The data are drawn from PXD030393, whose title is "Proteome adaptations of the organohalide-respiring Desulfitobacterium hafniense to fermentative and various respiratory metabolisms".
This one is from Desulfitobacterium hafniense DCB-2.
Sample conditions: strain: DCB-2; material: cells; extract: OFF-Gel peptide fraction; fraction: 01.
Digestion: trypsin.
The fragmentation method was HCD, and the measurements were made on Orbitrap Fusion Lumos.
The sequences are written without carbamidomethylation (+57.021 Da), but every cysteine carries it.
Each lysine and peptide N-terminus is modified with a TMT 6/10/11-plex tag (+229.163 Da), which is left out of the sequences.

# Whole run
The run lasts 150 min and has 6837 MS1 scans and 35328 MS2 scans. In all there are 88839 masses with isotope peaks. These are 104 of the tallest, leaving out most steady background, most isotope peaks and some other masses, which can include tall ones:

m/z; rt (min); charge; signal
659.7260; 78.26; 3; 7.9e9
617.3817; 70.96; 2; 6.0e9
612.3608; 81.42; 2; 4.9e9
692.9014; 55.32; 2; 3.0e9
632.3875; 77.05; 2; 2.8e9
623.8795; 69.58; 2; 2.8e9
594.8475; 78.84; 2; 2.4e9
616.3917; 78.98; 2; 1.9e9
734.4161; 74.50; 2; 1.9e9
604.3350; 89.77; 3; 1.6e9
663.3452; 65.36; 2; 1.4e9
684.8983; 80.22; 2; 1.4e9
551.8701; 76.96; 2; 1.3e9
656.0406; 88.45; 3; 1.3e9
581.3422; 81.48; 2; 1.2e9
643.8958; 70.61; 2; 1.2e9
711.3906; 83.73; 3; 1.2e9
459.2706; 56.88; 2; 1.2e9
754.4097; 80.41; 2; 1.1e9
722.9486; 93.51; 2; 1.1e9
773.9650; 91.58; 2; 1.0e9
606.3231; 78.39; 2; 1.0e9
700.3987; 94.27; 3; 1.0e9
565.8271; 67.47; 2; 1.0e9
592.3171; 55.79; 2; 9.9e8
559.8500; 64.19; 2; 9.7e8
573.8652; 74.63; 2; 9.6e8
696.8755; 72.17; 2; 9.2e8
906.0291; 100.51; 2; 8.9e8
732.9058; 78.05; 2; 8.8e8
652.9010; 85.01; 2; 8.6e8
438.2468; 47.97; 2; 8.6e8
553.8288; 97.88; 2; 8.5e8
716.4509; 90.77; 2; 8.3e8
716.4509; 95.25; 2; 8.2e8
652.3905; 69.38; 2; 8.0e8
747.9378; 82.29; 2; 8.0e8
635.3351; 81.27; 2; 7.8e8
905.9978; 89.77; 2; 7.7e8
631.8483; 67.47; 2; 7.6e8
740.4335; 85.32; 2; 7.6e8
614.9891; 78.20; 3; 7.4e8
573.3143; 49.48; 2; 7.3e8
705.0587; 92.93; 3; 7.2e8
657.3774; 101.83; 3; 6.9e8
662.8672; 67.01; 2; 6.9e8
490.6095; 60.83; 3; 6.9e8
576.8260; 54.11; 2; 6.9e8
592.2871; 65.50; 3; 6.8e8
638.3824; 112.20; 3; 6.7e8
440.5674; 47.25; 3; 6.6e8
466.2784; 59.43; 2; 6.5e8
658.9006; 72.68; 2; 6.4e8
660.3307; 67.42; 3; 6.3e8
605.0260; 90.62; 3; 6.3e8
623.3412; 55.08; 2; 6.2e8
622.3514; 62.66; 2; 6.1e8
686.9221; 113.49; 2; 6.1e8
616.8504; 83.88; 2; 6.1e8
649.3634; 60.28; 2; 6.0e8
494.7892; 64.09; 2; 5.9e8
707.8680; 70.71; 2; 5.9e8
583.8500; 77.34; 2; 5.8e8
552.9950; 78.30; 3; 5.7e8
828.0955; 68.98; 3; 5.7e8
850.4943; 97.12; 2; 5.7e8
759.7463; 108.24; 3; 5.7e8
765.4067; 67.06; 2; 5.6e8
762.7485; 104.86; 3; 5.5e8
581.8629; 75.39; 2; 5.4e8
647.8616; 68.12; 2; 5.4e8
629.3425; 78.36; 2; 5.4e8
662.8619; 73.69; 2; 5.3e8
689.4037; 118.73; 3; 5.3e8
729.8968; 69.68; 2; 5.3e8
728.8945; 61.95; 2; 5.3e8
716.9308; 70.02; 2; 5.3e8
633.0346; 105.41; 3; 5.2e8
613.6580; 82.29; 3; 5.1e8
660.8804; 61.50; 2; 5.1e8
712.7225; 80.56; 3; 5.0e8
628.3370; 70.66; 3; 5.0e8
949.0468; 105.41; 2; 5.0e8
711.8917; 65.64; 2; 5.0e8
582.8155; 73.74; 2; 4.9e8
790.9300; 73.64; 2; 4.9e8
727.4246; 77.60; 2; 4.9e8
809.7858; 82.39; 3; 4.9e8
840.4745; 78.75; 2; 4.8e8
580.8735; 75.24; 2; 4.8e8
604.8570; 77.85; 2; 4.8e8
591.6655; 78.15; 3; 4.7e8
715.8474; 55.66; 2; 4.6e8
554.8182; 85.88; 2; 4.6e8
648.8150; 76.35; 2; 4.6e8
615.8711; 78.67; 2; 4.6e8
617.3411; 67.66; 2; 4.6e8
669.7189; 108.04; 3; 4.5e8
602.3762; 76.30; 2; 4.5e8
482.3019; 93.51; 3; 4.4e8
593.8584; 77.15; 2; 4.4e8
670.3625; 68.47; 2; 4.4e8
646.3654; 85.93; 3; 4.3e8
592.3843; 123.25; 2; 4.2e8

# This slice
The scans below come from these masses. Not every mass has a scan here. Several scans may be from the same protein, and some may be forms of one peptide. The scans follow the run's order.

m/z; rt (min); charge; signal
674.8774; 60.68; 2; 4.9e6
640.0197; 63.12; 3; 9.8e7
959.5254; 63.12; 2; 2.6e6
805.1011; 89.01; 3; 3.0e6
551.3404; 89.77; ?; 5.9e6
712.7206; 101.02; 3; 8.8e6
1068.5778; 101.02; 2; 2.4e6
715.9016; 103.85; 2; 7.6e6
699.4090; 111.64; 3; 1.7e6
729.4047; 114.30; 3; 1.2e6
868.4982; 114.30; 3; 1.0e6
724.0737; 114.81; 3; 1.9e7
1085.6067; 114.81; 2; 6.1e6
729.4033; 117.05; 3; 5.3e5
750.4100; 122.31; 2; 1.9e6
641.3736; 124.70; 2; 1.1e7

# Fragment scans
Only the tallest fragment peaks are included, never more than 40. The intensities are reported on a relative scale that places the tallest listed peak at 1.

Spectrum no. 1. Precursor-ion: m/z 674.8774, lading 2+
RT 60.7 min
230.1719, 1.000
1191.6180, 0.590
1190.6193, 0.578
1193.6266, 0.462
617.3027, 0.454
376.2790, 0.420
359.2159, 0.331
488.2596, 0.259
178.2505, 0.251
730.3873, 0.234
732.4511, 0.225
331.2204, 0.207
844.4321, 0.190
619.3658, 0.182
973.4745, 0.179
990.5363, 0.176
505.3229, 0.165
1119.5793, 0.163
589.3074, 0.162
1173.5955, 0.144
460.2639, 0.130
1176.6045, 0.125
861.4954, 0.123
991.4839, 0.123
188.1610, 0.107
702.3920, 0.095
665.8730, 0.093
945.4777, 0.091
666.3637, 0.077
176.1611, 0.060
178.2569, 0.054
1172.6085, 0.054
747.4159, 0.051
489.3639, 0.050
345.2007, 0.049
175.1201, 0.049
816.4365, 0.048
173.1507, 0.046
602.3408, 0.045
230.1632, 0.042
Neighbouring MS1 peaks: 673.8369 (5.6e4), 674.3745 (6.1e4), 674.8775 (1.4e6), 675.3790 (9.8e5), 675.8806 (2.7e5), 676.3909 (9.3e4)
Proposed peptides:
1. EEELNEK | 0.99
Source protein: Pyruvate, phosphate dikinase (Dhaf_4251, B8FUI7)
Fragment assignments: 230.1719: intact tag | 617.3027: b3 | 376.2790: y1 | 359.2159: b1 | 488.2596: b2 | 730.3873: b4 | 732.4511: y4 | 331.2204: a1 | 844.4321: b5 | 619.3658: y3 | 973.4745: b6 | 990.5363: y6 | 505.3229: y2 | 589.3074: a3 | 460.2639: a2 | 861.4954: y5 | 702.3920: a4 | 665.8730: parent-H2O^2 | 945.4777: a6 | 666.3637: parent-NH3^2 | 816.4365: a5 | 602.3408: y3-NH3

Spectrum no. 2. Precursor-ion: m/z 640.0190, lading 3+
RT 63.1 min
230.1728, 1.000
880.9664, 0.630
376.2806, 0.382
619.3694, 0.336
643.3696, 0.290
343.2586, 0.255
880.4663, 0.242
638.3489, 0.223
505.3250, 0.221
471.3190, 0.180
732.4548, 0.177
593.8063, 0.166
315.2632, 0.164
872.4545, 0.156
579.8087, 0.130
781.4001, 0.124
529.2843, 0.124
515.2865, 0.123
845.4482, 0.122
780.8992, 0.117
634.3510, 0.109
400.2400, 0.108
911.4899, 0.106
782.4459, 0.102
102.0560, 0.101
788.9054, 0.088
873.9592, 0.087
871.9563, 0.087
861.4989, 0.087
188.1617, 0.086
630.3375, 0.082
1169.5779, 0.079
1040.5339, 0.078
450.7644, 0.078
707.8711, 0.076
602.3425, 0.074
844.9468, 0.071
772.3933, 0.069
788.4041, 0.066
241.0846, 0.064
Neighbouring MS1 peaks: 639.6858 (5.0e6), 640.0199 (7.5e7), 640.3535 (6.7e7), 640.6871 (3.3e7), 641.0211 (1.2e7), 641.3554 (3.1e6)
Against scan 1, this peptide measures about 569.29 Da heavier. The peaks in common include scan 1's y1, y2, y3, y4 and y5.
Proposed peptides:
1. LQGDREEELNEK | 0.99
Source protein: Pyruvate, phosphate dikinase (Dhaf_4251, B8FUI7)
Fragment assignments: 230.1728: intact tag | 376.2806: y1 | 619.3694: y3 | 643.3696: b4 | 343.2586: b1 | 638.3489: y8^2 | 505.3250: y2 | 471.3190: b2 | 732.4548: y4 | 593.8063: b8^2 | 315.2632: a1 | 529.2843: b7^2 | 634.3510: parent-NH3^3 | 400.2400: b5^2 | 911.4899: b6-NH3 | 782.4459: b5-NH3 | 102.0560: E immonium | 788.9054: y11^2 isotope | 861.4989: y5 | 1169.5779: b8-NH3 | 1040.5339: b7-NH3 | 602.3425: y3-NH3 | 788.4041: y11^2

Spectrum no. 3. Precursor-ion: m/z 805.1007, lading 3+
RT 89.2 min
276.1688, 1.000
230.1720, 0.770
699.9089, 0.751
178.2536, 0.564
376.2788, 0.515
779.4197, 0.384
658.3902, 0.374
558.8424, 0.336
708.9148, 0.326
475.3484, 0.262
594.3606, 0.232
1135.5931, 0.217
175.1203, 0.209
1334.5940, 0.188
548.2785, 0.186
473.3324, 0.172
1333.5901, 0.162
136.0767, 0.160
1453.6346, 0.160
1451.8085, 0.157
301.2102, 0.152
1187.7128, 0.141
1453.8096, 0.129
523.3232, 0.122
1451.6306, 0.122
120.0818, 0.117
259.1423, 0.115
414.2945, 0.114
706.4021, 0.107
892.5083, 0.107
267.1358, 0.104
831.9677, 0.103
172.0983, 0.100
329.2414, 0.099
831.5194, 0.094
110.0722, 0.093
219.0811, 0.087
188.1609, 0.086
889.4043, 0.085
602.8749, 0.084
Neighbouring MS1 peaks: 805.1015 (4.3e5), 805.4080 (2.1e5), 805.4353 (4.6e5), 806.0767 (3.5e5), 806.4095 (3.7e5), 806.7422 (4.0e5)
Proposed peptides:
1. KVTEEAAQTVM[Oxidation]AEQGVTF | 0.90
Source protein: Pyruvate, phosphate dikinase (Dhaf_4251, B8FUI7)
Fragment assignments: 230.1720: intact tag | 699.9089: b9-H2O^2 | 658.3902: b8^2 | 558.8424: b6^2 | 708.9148: b9^2 | 594.3606: b7^2 | 1187.7128: b7 | 523.3232: b5^2 | 120.0818: F immonium | 267.1358: y2 | 831.9677: b11^2

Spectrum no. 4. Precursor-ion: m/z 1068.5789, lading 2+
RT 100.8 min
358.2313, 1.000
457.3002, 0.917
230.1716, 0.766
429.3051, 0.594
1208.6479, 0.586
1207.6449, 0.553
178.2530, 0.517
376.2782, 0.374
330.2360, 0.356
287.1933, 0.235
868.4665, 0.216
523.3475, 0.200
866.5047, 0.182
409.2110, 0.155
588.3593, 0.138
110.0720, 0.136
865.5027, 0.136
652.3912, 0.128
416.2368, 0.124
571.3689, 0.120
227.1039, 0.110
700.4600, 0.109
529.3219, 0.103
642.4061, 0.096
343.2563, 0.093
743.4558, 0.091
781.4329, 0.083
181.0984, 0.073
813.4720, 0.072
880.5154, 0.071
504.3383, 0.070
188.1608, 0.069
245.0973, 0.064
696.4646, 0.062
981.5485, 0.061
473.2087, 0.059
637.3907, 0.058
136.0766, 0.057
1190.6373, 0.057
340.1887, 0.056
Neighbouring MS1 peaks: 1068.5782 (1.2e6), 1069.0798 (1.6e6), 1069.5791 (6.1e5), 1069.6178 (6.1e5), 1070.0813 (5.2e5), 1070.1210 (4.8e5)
Proposed peptides:
1. GAVPM[Oxidation]IDPELSEEFK | 0.99
Source protein: Pyruvate, phosphate dikinase (Dhaf_4251, B8FUI7)
Fragment assignments: 358.2313: b2 | 457.3002: b3 | 230.1716: intact tag | 429.3051: a3 | 1208.6479: y8 isotope | 1207.6449: y8 | 376.2782: y1 | 330.2360: a2 | 287.1933: b1 | 868.4665: y5 | 523.3475: y2 | 865.5027: b7-CH4SO | 652.3912: y3 | 227.1039: int. PE | 781.4329: y4 | 245.0973: int. PM[Oxidation] | 981.5485: y6 | 473.2087: int. PM[Oxidation]ID | 637.3907: b5-CH4SO | 340.1887: int. PEL

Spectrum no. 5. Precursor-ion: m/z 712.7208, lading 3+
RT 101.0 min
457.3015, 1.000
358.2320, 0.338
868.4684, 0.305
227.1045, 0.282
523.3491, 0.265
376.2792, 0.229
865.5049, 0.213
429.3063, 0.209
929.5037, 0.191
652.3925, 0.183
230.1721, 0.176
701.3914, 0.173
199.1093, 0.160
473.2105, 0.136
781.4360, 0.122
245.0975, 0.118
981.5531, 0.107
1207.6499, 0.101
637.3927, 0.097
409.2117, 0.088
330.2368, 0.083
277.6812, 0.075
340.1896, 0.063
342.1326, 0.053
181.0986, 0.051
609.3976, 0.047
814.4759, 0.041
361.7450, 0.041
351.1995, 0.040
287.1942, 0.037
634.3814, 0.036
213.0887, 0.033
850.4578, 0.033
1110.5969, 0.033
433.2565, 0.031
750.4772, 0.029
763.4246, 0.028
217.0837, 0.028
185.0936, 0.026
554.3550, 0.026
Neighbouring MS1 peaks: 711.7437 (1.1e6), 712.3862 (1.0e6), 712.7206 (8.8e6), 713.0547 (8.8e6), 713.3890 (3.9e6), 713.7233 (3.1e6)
The same neutral mass as scan 4, at another charge and at about the same time. Recurring here: scan 4's b3, y1, y2, y3, y4, y5, y6 and y8.
Proposed peptides:
1. GAVPM[Oxidation]IDPELSEEFK | 0.99
Source protein: Pyruvate, phosphate dikinase (Dhaf_4251, B8FUI7)
Fragment assignments: 457.3015: b3 | 358.2320: b2 | 868.4684: y5 | 227.1045: int. PE | 523.3491: y2 | 376.2792: y1 | 865.5049: b7-CH4SO | 429.3063: a3 | 929.5037: b7 | 652.3925: y3 | 230.1721: intact tag | 701.3914: b5 | 199.1093: int. PE-CO | 473.2105: int. PM[Oxidation]ID | 781.4360: y4 | 245.0975: int. PM[Oxidation] | 981.5531: y6 | 1207.6499: y8 | 637.3927: b5-CH4SO | 330.2368: a2 | 340.1896: int. PEL | 342.1326: int. DPE | 814.4759: b6 | 287.1942: b1 | 634.3814: y3-H2O | 213.0887: int. DP | 850.4578: y5-H2O | 1110.5969: y7 | 750.4772: b6-CH4SO | 763.4246: y4-H2O | 217.0837: int. SE | 185.0936: int. DP-CO | 554.3550: b4

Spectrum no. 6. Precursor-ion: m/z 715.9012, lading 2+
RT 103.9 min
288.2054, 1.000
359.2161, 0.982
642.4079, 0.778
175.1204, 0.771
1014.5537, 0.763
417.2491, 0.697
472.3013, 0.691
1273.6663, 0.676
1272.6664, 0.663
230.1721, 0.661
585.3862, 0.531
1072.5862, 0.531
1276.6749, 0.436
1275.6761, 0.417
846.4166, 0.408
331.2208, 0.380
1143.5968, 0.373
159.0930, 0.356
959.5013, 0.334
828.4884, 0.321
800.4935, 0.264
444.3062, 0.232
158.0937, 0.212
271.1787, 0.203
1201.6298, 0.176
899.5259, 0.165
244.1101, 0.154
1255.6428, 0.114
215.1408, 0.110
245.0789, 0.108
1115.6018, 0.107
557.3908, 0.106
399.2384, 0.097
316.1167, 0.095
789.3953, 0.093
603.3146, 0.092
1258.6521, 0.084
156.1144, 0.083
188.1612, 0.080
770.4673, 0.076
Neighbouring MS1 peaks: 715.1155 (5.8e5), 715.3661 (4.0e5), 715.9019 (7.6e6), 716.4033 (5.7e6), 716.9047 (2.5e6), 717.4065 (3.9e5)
Proposed peptides:
1. ELLGWADEIR | 0.99
Source protein: Pyruvate, phosphate dikinase (Dhaf_4251, B8FUI7)
Fragment assignments: 288.2054: y2 | 359.2161: b1 | 642.4079: b4 | 175.1204: y1 | 1014.5537: b7 | 417.2491: y3 | 472.3013: b2 | 230.1721: intact tag | 585.3862: b3 | 1072.5862: y9 | 846.4166: y7 | 331.2208: a1 | 1143.5968: b8 | 159.0930: W immonium | 959.5013: y8 | 828.4884: b5 | 800.4935: a5 | 444.3062: a2 | 158.0937: y1-NH3 | 271.1787: y2-NH3 | 899.5259: b6 | 244.1101: int. GW | 245.0789: int. DE | 1115.6018: a8 | 557.3908: a3 | 399.2384: y3-H2O | 316.1167: int. ADE | 789.3953: y6 | 603.3146: y5

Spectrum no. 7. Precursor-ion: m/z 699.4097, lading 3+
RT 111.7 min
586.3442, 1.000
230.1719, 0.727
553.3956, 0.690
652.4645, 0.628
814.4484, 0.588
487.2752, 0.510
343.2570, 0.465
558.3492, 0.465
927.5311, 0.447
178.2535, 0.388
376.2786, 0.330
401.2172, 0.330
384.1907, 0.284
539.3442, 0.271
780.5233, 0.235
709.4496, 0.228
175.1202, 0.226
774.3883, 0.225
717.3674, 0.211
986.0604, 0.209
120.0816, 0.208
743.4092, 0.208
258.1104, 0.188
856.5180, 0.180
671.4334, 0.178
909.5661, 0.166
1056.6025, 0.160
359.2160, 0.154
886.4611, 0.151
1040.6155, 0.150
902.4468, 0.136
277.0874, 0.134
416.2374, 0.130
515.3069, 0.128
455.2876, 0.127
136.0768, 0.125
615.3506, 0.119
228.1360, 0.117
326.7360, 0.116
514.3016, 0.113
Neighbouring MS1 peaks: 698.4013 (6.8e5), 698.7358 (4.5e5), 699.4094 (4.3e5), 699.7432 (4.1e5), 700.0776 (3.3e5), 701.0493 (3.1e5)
Proposed peptides:
1. IPIVQEM[Oxidation]ILAQTLPER | 0.99
Source protein: Pyruvate, phosphate dikinase (Dhaf_4251, B8FUI7)
Fragment assignments: 230.1719: intact tag | 553.3956: b3 | 652.4645: b4 | 814.4484: y7 | 343.2570: b1 | 927.5311: y8 | 401.2172: y3 | 384.1907: y3-NH3 | 780.5233: b5 | 175.1202: y1 | 743.4092: y6 | 258.1104: int. QE | 909.5661: b6 | 1056.6025: b7 | 1040.6155: y9 | 277.0874: int. EM[Oxidation] | 615.3506: y5 | 228.1360: int. VQ | 514.3016: y4

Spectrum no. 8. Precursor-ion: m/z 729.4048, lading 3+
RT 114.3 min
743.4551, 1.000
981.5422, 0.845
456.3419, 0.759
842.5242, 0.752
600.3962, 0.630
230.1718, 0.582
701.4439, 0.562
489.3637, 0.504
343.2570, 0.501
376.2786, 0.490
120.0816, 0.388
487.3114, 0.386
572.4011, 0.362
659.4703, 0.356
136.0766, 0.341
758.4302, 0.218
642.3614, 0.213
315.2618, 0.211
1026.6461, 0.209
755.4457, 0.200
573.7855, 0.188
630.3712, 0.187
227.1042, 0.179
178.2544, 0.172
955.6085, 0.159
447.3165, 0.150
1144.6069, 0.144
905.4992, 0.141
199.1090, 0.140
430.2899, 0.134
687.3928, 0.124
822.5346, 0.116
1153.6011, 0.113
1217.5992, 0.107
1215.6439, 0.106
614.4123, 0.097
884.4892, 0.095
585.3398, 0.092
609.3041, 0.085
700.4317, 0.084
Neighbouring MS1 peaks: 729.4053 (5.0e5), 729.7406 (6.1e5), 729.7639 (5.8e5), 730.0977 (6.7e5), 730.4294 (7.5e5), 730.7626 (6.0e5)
Proposed peptides:
1. LLPM[Dioxidation]QEEDFYGILK | 0.90
Source protein: Pyruvate, phosphate dikinase (Dhaf_4251, B8FUI7)
Fragment assignments: 456.3419: b2 | 230.1718: intact tag | 489.3637: y2 | 343.2570: b1 | 376.2786: y1 | 120.0816: F immonium | 659.4703: y4 | 136.0766: Y immonium | 315.2618: a1 | 822.5346: y5 | 1217.5992: b8

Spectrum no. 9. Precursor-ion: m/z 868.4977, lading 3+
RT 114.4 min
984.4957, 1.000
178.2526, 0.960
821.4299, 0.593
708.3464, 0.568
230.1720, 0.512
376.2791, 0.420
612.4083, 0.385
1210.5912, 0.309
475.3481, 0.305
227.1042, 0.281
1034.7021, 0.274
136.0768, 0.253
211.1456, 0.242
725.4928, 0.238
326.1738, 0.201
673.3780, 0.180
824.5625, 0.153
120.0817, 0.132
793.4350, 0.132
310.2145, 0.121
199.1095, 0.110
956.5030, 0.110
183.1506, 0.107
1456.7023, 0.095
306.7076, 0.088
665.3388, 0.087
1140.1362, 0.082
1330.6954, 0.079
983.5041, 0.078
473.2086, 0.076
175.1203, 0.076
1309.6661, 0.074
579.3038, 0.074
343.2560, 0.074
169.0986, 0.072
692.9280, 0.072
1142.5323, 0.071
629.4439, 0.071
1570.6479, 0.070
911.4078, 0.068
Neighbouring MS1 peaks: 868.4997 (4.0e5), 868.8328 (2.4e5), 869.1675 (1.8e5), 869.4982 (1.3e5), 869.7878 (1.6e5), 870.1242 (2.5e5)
Proposed peptides:
1. EGYEIYPEVM[Oxidation]IPLVIHVK | 0.99
Source protein: Pyruvate, phosphate dikinase (Dhaf_4251, B8FUI7)
Fragment assignments: 984.4957: b6 | 821.4299: b5 | 708.3464: b4 | 230.1720: intact tag | 376.2791: y1 | 612.4083: y3 | 1210.5912: b8 | 475.3481: y2 | 227.1042: int. PE | 1034.7021: y7 | 136.0768: Y immonium | 211.1456: int. IP | 725.4928: y4 | 326.1738: int. PEV | 824.5625: y5 | 793.4350: a5 | 310.2145: int. PLV | 199.1095: int. PE-CO | 956.5030: a6 | 183.1506: int. IP-CO | 1456.7023: b10 | 306.7076: y3^2 | 473.2086: int. PEVM[Oxidation] | 1309.6661: b9 | 579.3038: b3

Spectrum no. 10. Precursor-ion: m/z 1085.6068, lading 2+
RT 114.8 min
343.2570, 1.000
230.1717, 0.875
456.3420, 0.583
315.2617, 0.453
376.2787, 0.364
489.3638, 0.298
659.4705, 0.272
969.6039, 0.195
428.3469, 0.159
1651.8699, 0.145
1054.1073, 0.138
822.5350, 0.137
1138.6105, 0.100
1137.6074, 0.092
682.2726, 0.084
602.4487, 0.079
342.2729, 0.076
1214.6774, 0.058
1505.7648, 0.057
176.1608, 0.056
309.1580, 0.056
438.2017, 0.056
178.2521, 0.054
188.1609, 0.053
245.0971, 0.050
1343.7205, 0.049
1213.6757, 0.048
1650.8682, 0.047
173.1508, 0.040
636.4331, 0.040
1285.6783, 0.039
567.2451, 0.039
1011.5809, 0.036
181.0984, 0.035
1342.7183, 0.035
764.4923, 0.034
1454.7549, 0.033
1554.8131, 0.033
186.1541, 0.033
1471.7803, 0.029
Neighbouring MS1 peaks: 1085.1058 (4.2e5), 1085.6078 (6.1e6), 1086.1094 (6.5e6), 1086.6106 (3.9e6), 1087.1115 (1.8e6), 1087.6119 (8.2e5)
Compared with scan 8, this peptide measures about 15.99 Da lighter. Shared peaks include that scan's b1, b2, y1, y2, y4 and y5.
Proposed peptides:
1. LLPM[Oxidation]QEEDFYGILK | 0.99
Source protein: Pyruvate, phosphate dikinase (Dhaf_4251, B8FUI7)
Fragment assignments: 343.2570: b1 | 230.1717: intact tag | 456.3420: b2 | 315.2617: a1 | 376.2787: y1 | 489.3638: y2 | 659.4705: y4 | 969.6039: y6 | 428.3469: a2 | 822.5350: y5 | 1138.6105: b8-CH4SO isotope | 1137.6074: b8-CH4SO | 602.4487: y3 | 1214.6774: y8 isotope | 245.0971: int. PM[Oxidation] | 1343.7205: y9 isotope | 1213.6757: y8 | 1650.8682: y12-CH4SO | 636.4331: b4-CH4SO | 1342.7183: y9 | 764.4923: b5-CH4SO

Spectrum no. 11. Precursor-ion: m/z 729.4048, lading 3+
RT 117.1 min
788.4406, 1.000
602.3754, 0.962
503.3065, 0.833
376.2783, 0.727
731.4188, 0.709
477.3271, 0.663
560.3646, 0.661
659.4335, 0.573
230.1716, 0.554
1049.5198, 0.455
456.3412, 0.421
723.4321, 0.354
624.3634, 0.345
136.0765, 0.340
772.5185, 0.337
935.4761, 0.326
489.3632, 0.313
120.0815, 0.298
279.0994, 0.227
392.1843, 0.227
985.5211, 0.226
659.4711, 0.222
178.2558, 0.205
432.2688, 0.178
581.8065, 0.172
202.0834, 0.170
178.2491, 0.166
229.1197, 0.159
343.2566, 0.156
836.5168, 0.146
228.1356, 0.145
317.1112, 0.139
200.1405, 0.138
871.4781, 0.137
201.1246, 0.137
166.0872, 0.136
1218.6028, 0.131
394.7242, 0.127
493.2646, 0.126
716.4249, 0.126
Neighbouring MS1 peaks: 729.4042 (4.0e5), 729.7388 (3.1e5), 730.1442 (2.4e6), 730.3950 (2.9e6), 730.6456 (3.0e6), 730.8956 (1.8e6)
Proposed peptides:
1. LLPM[Dioxidation]QEEDFYGILK | 0.40
Source protein: Pyruvate, phosphate dikinase (Dhaf_4251, B8FUI7), if the peptide is right
Fragment assignments: 376.2783: y1 | 230.1716: intact tag | 456.3412: b2 | 136.0765: Y immonium | 489.3632: y2 | 120.0815: F immonium | 659.4711: y4 | 343.2566: b1 | 716.4249: b4

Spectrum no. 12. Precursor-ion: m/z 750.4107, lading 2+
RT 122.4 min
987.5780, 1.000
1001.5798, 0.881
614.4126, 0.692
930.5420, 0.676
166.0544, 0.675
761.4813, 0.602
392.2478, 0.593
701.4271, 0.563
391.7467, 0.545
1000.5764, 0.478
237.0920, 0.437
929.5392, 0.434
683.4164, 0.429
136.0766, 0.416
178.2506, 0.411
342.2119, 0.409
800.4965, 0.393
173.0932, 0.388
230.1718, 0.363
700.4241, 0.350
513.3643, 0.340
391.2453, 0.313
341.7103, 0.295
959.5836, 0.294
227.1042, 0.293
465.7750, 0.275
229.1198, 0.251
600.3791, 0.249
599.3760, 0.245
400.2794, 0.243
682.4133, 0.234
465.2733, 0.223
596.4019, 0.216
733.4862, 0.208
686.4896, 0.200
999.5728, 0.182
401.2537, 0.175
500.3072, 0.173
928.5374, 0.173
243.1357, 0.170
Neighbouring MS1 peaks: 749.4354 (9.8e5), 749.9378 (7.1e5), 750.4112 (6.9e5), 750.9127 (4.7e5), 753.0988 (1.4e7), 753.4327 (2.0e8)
Proposed peptides:
1. LGITFPEIYAM[Oxidation] | 0.99
Source protein: Pyruvate, phosphate dikinase (Dhaf_4251, B8FUI7)
Fragment assignments: 987.5780: b7 | 614.4126: b4 | 166.0544: y1 | 761.4813: b5 | 237.0920: y2 | 136.0766: Y immonium | 173.0932: y2-CH4SO | 230.1718: intact tag | 513.3643: b3 | 959.5836: a7 | 400.2794: b2 | 596.4019: b4-H2O | 733.4862: a5

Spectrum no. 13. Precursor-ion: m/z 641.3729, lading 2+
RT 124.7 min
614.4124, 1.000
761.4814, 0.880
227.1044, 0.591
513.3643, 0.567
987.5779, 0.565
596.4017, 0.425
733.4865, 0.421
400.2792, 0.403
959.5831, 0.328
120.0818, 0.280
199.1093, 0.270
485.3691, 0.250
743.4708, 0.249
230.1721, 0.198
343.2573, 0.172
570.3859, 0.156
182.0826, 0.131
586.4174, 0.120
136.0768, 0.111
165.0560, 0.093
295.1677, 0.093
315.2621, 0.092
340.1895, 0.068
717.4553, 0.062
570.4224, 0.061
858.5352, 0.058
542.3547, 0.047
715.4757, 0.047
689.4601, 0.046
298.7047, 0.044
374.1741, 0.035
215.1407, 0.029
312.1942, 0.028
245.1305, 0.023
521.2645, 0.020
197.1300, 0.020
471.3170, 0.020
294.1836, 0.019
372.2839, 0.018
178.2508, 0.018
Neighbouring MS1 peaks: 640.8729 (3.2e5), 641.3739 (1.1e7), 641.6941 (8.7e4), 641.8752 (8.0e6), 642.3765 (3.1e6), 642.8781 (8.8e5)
Compared with scan 12, the neutral mass is about 218.08 Da lighter. The peaks in common include that scan's b2, b3, b4, b5 and b7.
Proposed peptides:
1. LGITFPEIY | 0.99
Source protein: Pyruvate, phosphate dikinase (Dhaf_4251, B8FUI7)
Fragment assignments: 614.4124: b4 | 761.4814: b5 | 227.1044: int. PE | 513.3643: b3 | 987.5779: b7 | 596.4017: b4-H2O | 733.4865: a5 | 400.2792: b2 | 959.5831: a7 | 120.0818: F immonium | 199.1093: int. PE-CO | 485.3691: a3 | 743.4708: b5-H2O | 230.1721: intact tag | 343.2573: b1 | 182.0826: y1 | 586.4174: a4 | 136.0768: Y immonium | 295.1677: y2 | 315.2621: a1 | 340.1895: int. PEI | 858.5352: b6 | 374.1741: int. FPE | 215.1407: int. IT | 245.1305: int. FP | 521.2645: y4 | 197.1300: int. IT-H2O | 372.2839: a2

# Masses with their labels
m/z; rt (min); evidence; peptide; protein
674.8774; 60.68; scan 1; EEELNEK; Pyruvate, phosphate dikinase (B8FUI7)
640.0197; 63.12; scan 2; LQGDREEELNEK; Pyruvate, phosphate dikinase (B8FUI7)
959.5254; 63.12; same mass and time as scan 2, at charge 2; LQGDREEELNEK; Pyruvate, phosphate dikinase (B8FUI7)
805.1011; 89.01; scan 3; KVTEEAAQTVM[Oxidation]AEQGVTF; Pyruvate, phosphate dikinase (B8FUI7)
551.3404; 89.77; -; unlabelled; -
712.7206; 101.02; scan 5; GAVPM[Oxidation]IDPELSEEFK; Pyruvate, phosphate dikinase (B8FUI7)
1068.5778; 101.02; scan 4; GAVPM[Oxidation]IDPELSEEFK; Pyruvate, phosphate dikinase (B8FUI7)
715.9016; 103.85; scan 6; ELLGWADEIR; Pyruvate, phosphate dikinase (B8FUI7)
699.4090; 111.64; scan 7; IPIVQEM[Oxidation]ILAQTLPER; Pyruvate, phosphate dikinase (B8FUI7)
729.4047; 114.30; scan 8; LLPM[Dioxidation]QEEDFYGILK; Pyruvate, phosphate dikinase (B8FUI7)
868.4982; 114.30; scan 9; EGYEIYPEVM[Oxidation]IPLVIHVK; Pyruvate, phosphate dikinase (B8FUI7)
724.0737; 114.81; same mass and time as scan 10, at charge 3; LLPM[Oxidation]QEEDFYGILK; Pyruvate, phosphate dikinase (B8FUI7)
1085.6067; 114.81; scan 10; LLPM[Oxidation]QEEDFYGILK; Pyruvate, phosphate dikinase (B8FUI7)
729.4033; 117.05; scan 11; LLPM[Dioxidation]QEEDFYGILK (only a guess); Pyruvate, phosphate dikinase (B8FUI7), if the peptide is right
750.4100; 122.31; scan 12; LGITFPEIYAM[Oxidation]; Pyruvate, phosphate dikinase (B8FUI7)
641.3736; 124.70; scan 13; LGITFPEIY; Pyruvate, phosphate dikinase (B8FUI7)

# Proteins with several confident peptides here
- Scans 1, 2, 3, 4, 5, 6, 7, 8, 9, 10, 12 and 13: 10 peptides of Pyruvate, phosphate dikinase (Dhaf_4251, B8FUI7). These scans cover residues 506-530, 570-585, 592-605, 640-651, 675-685, 700-717 and 724-741 of its 882 residues. Scan 11 may belong here too.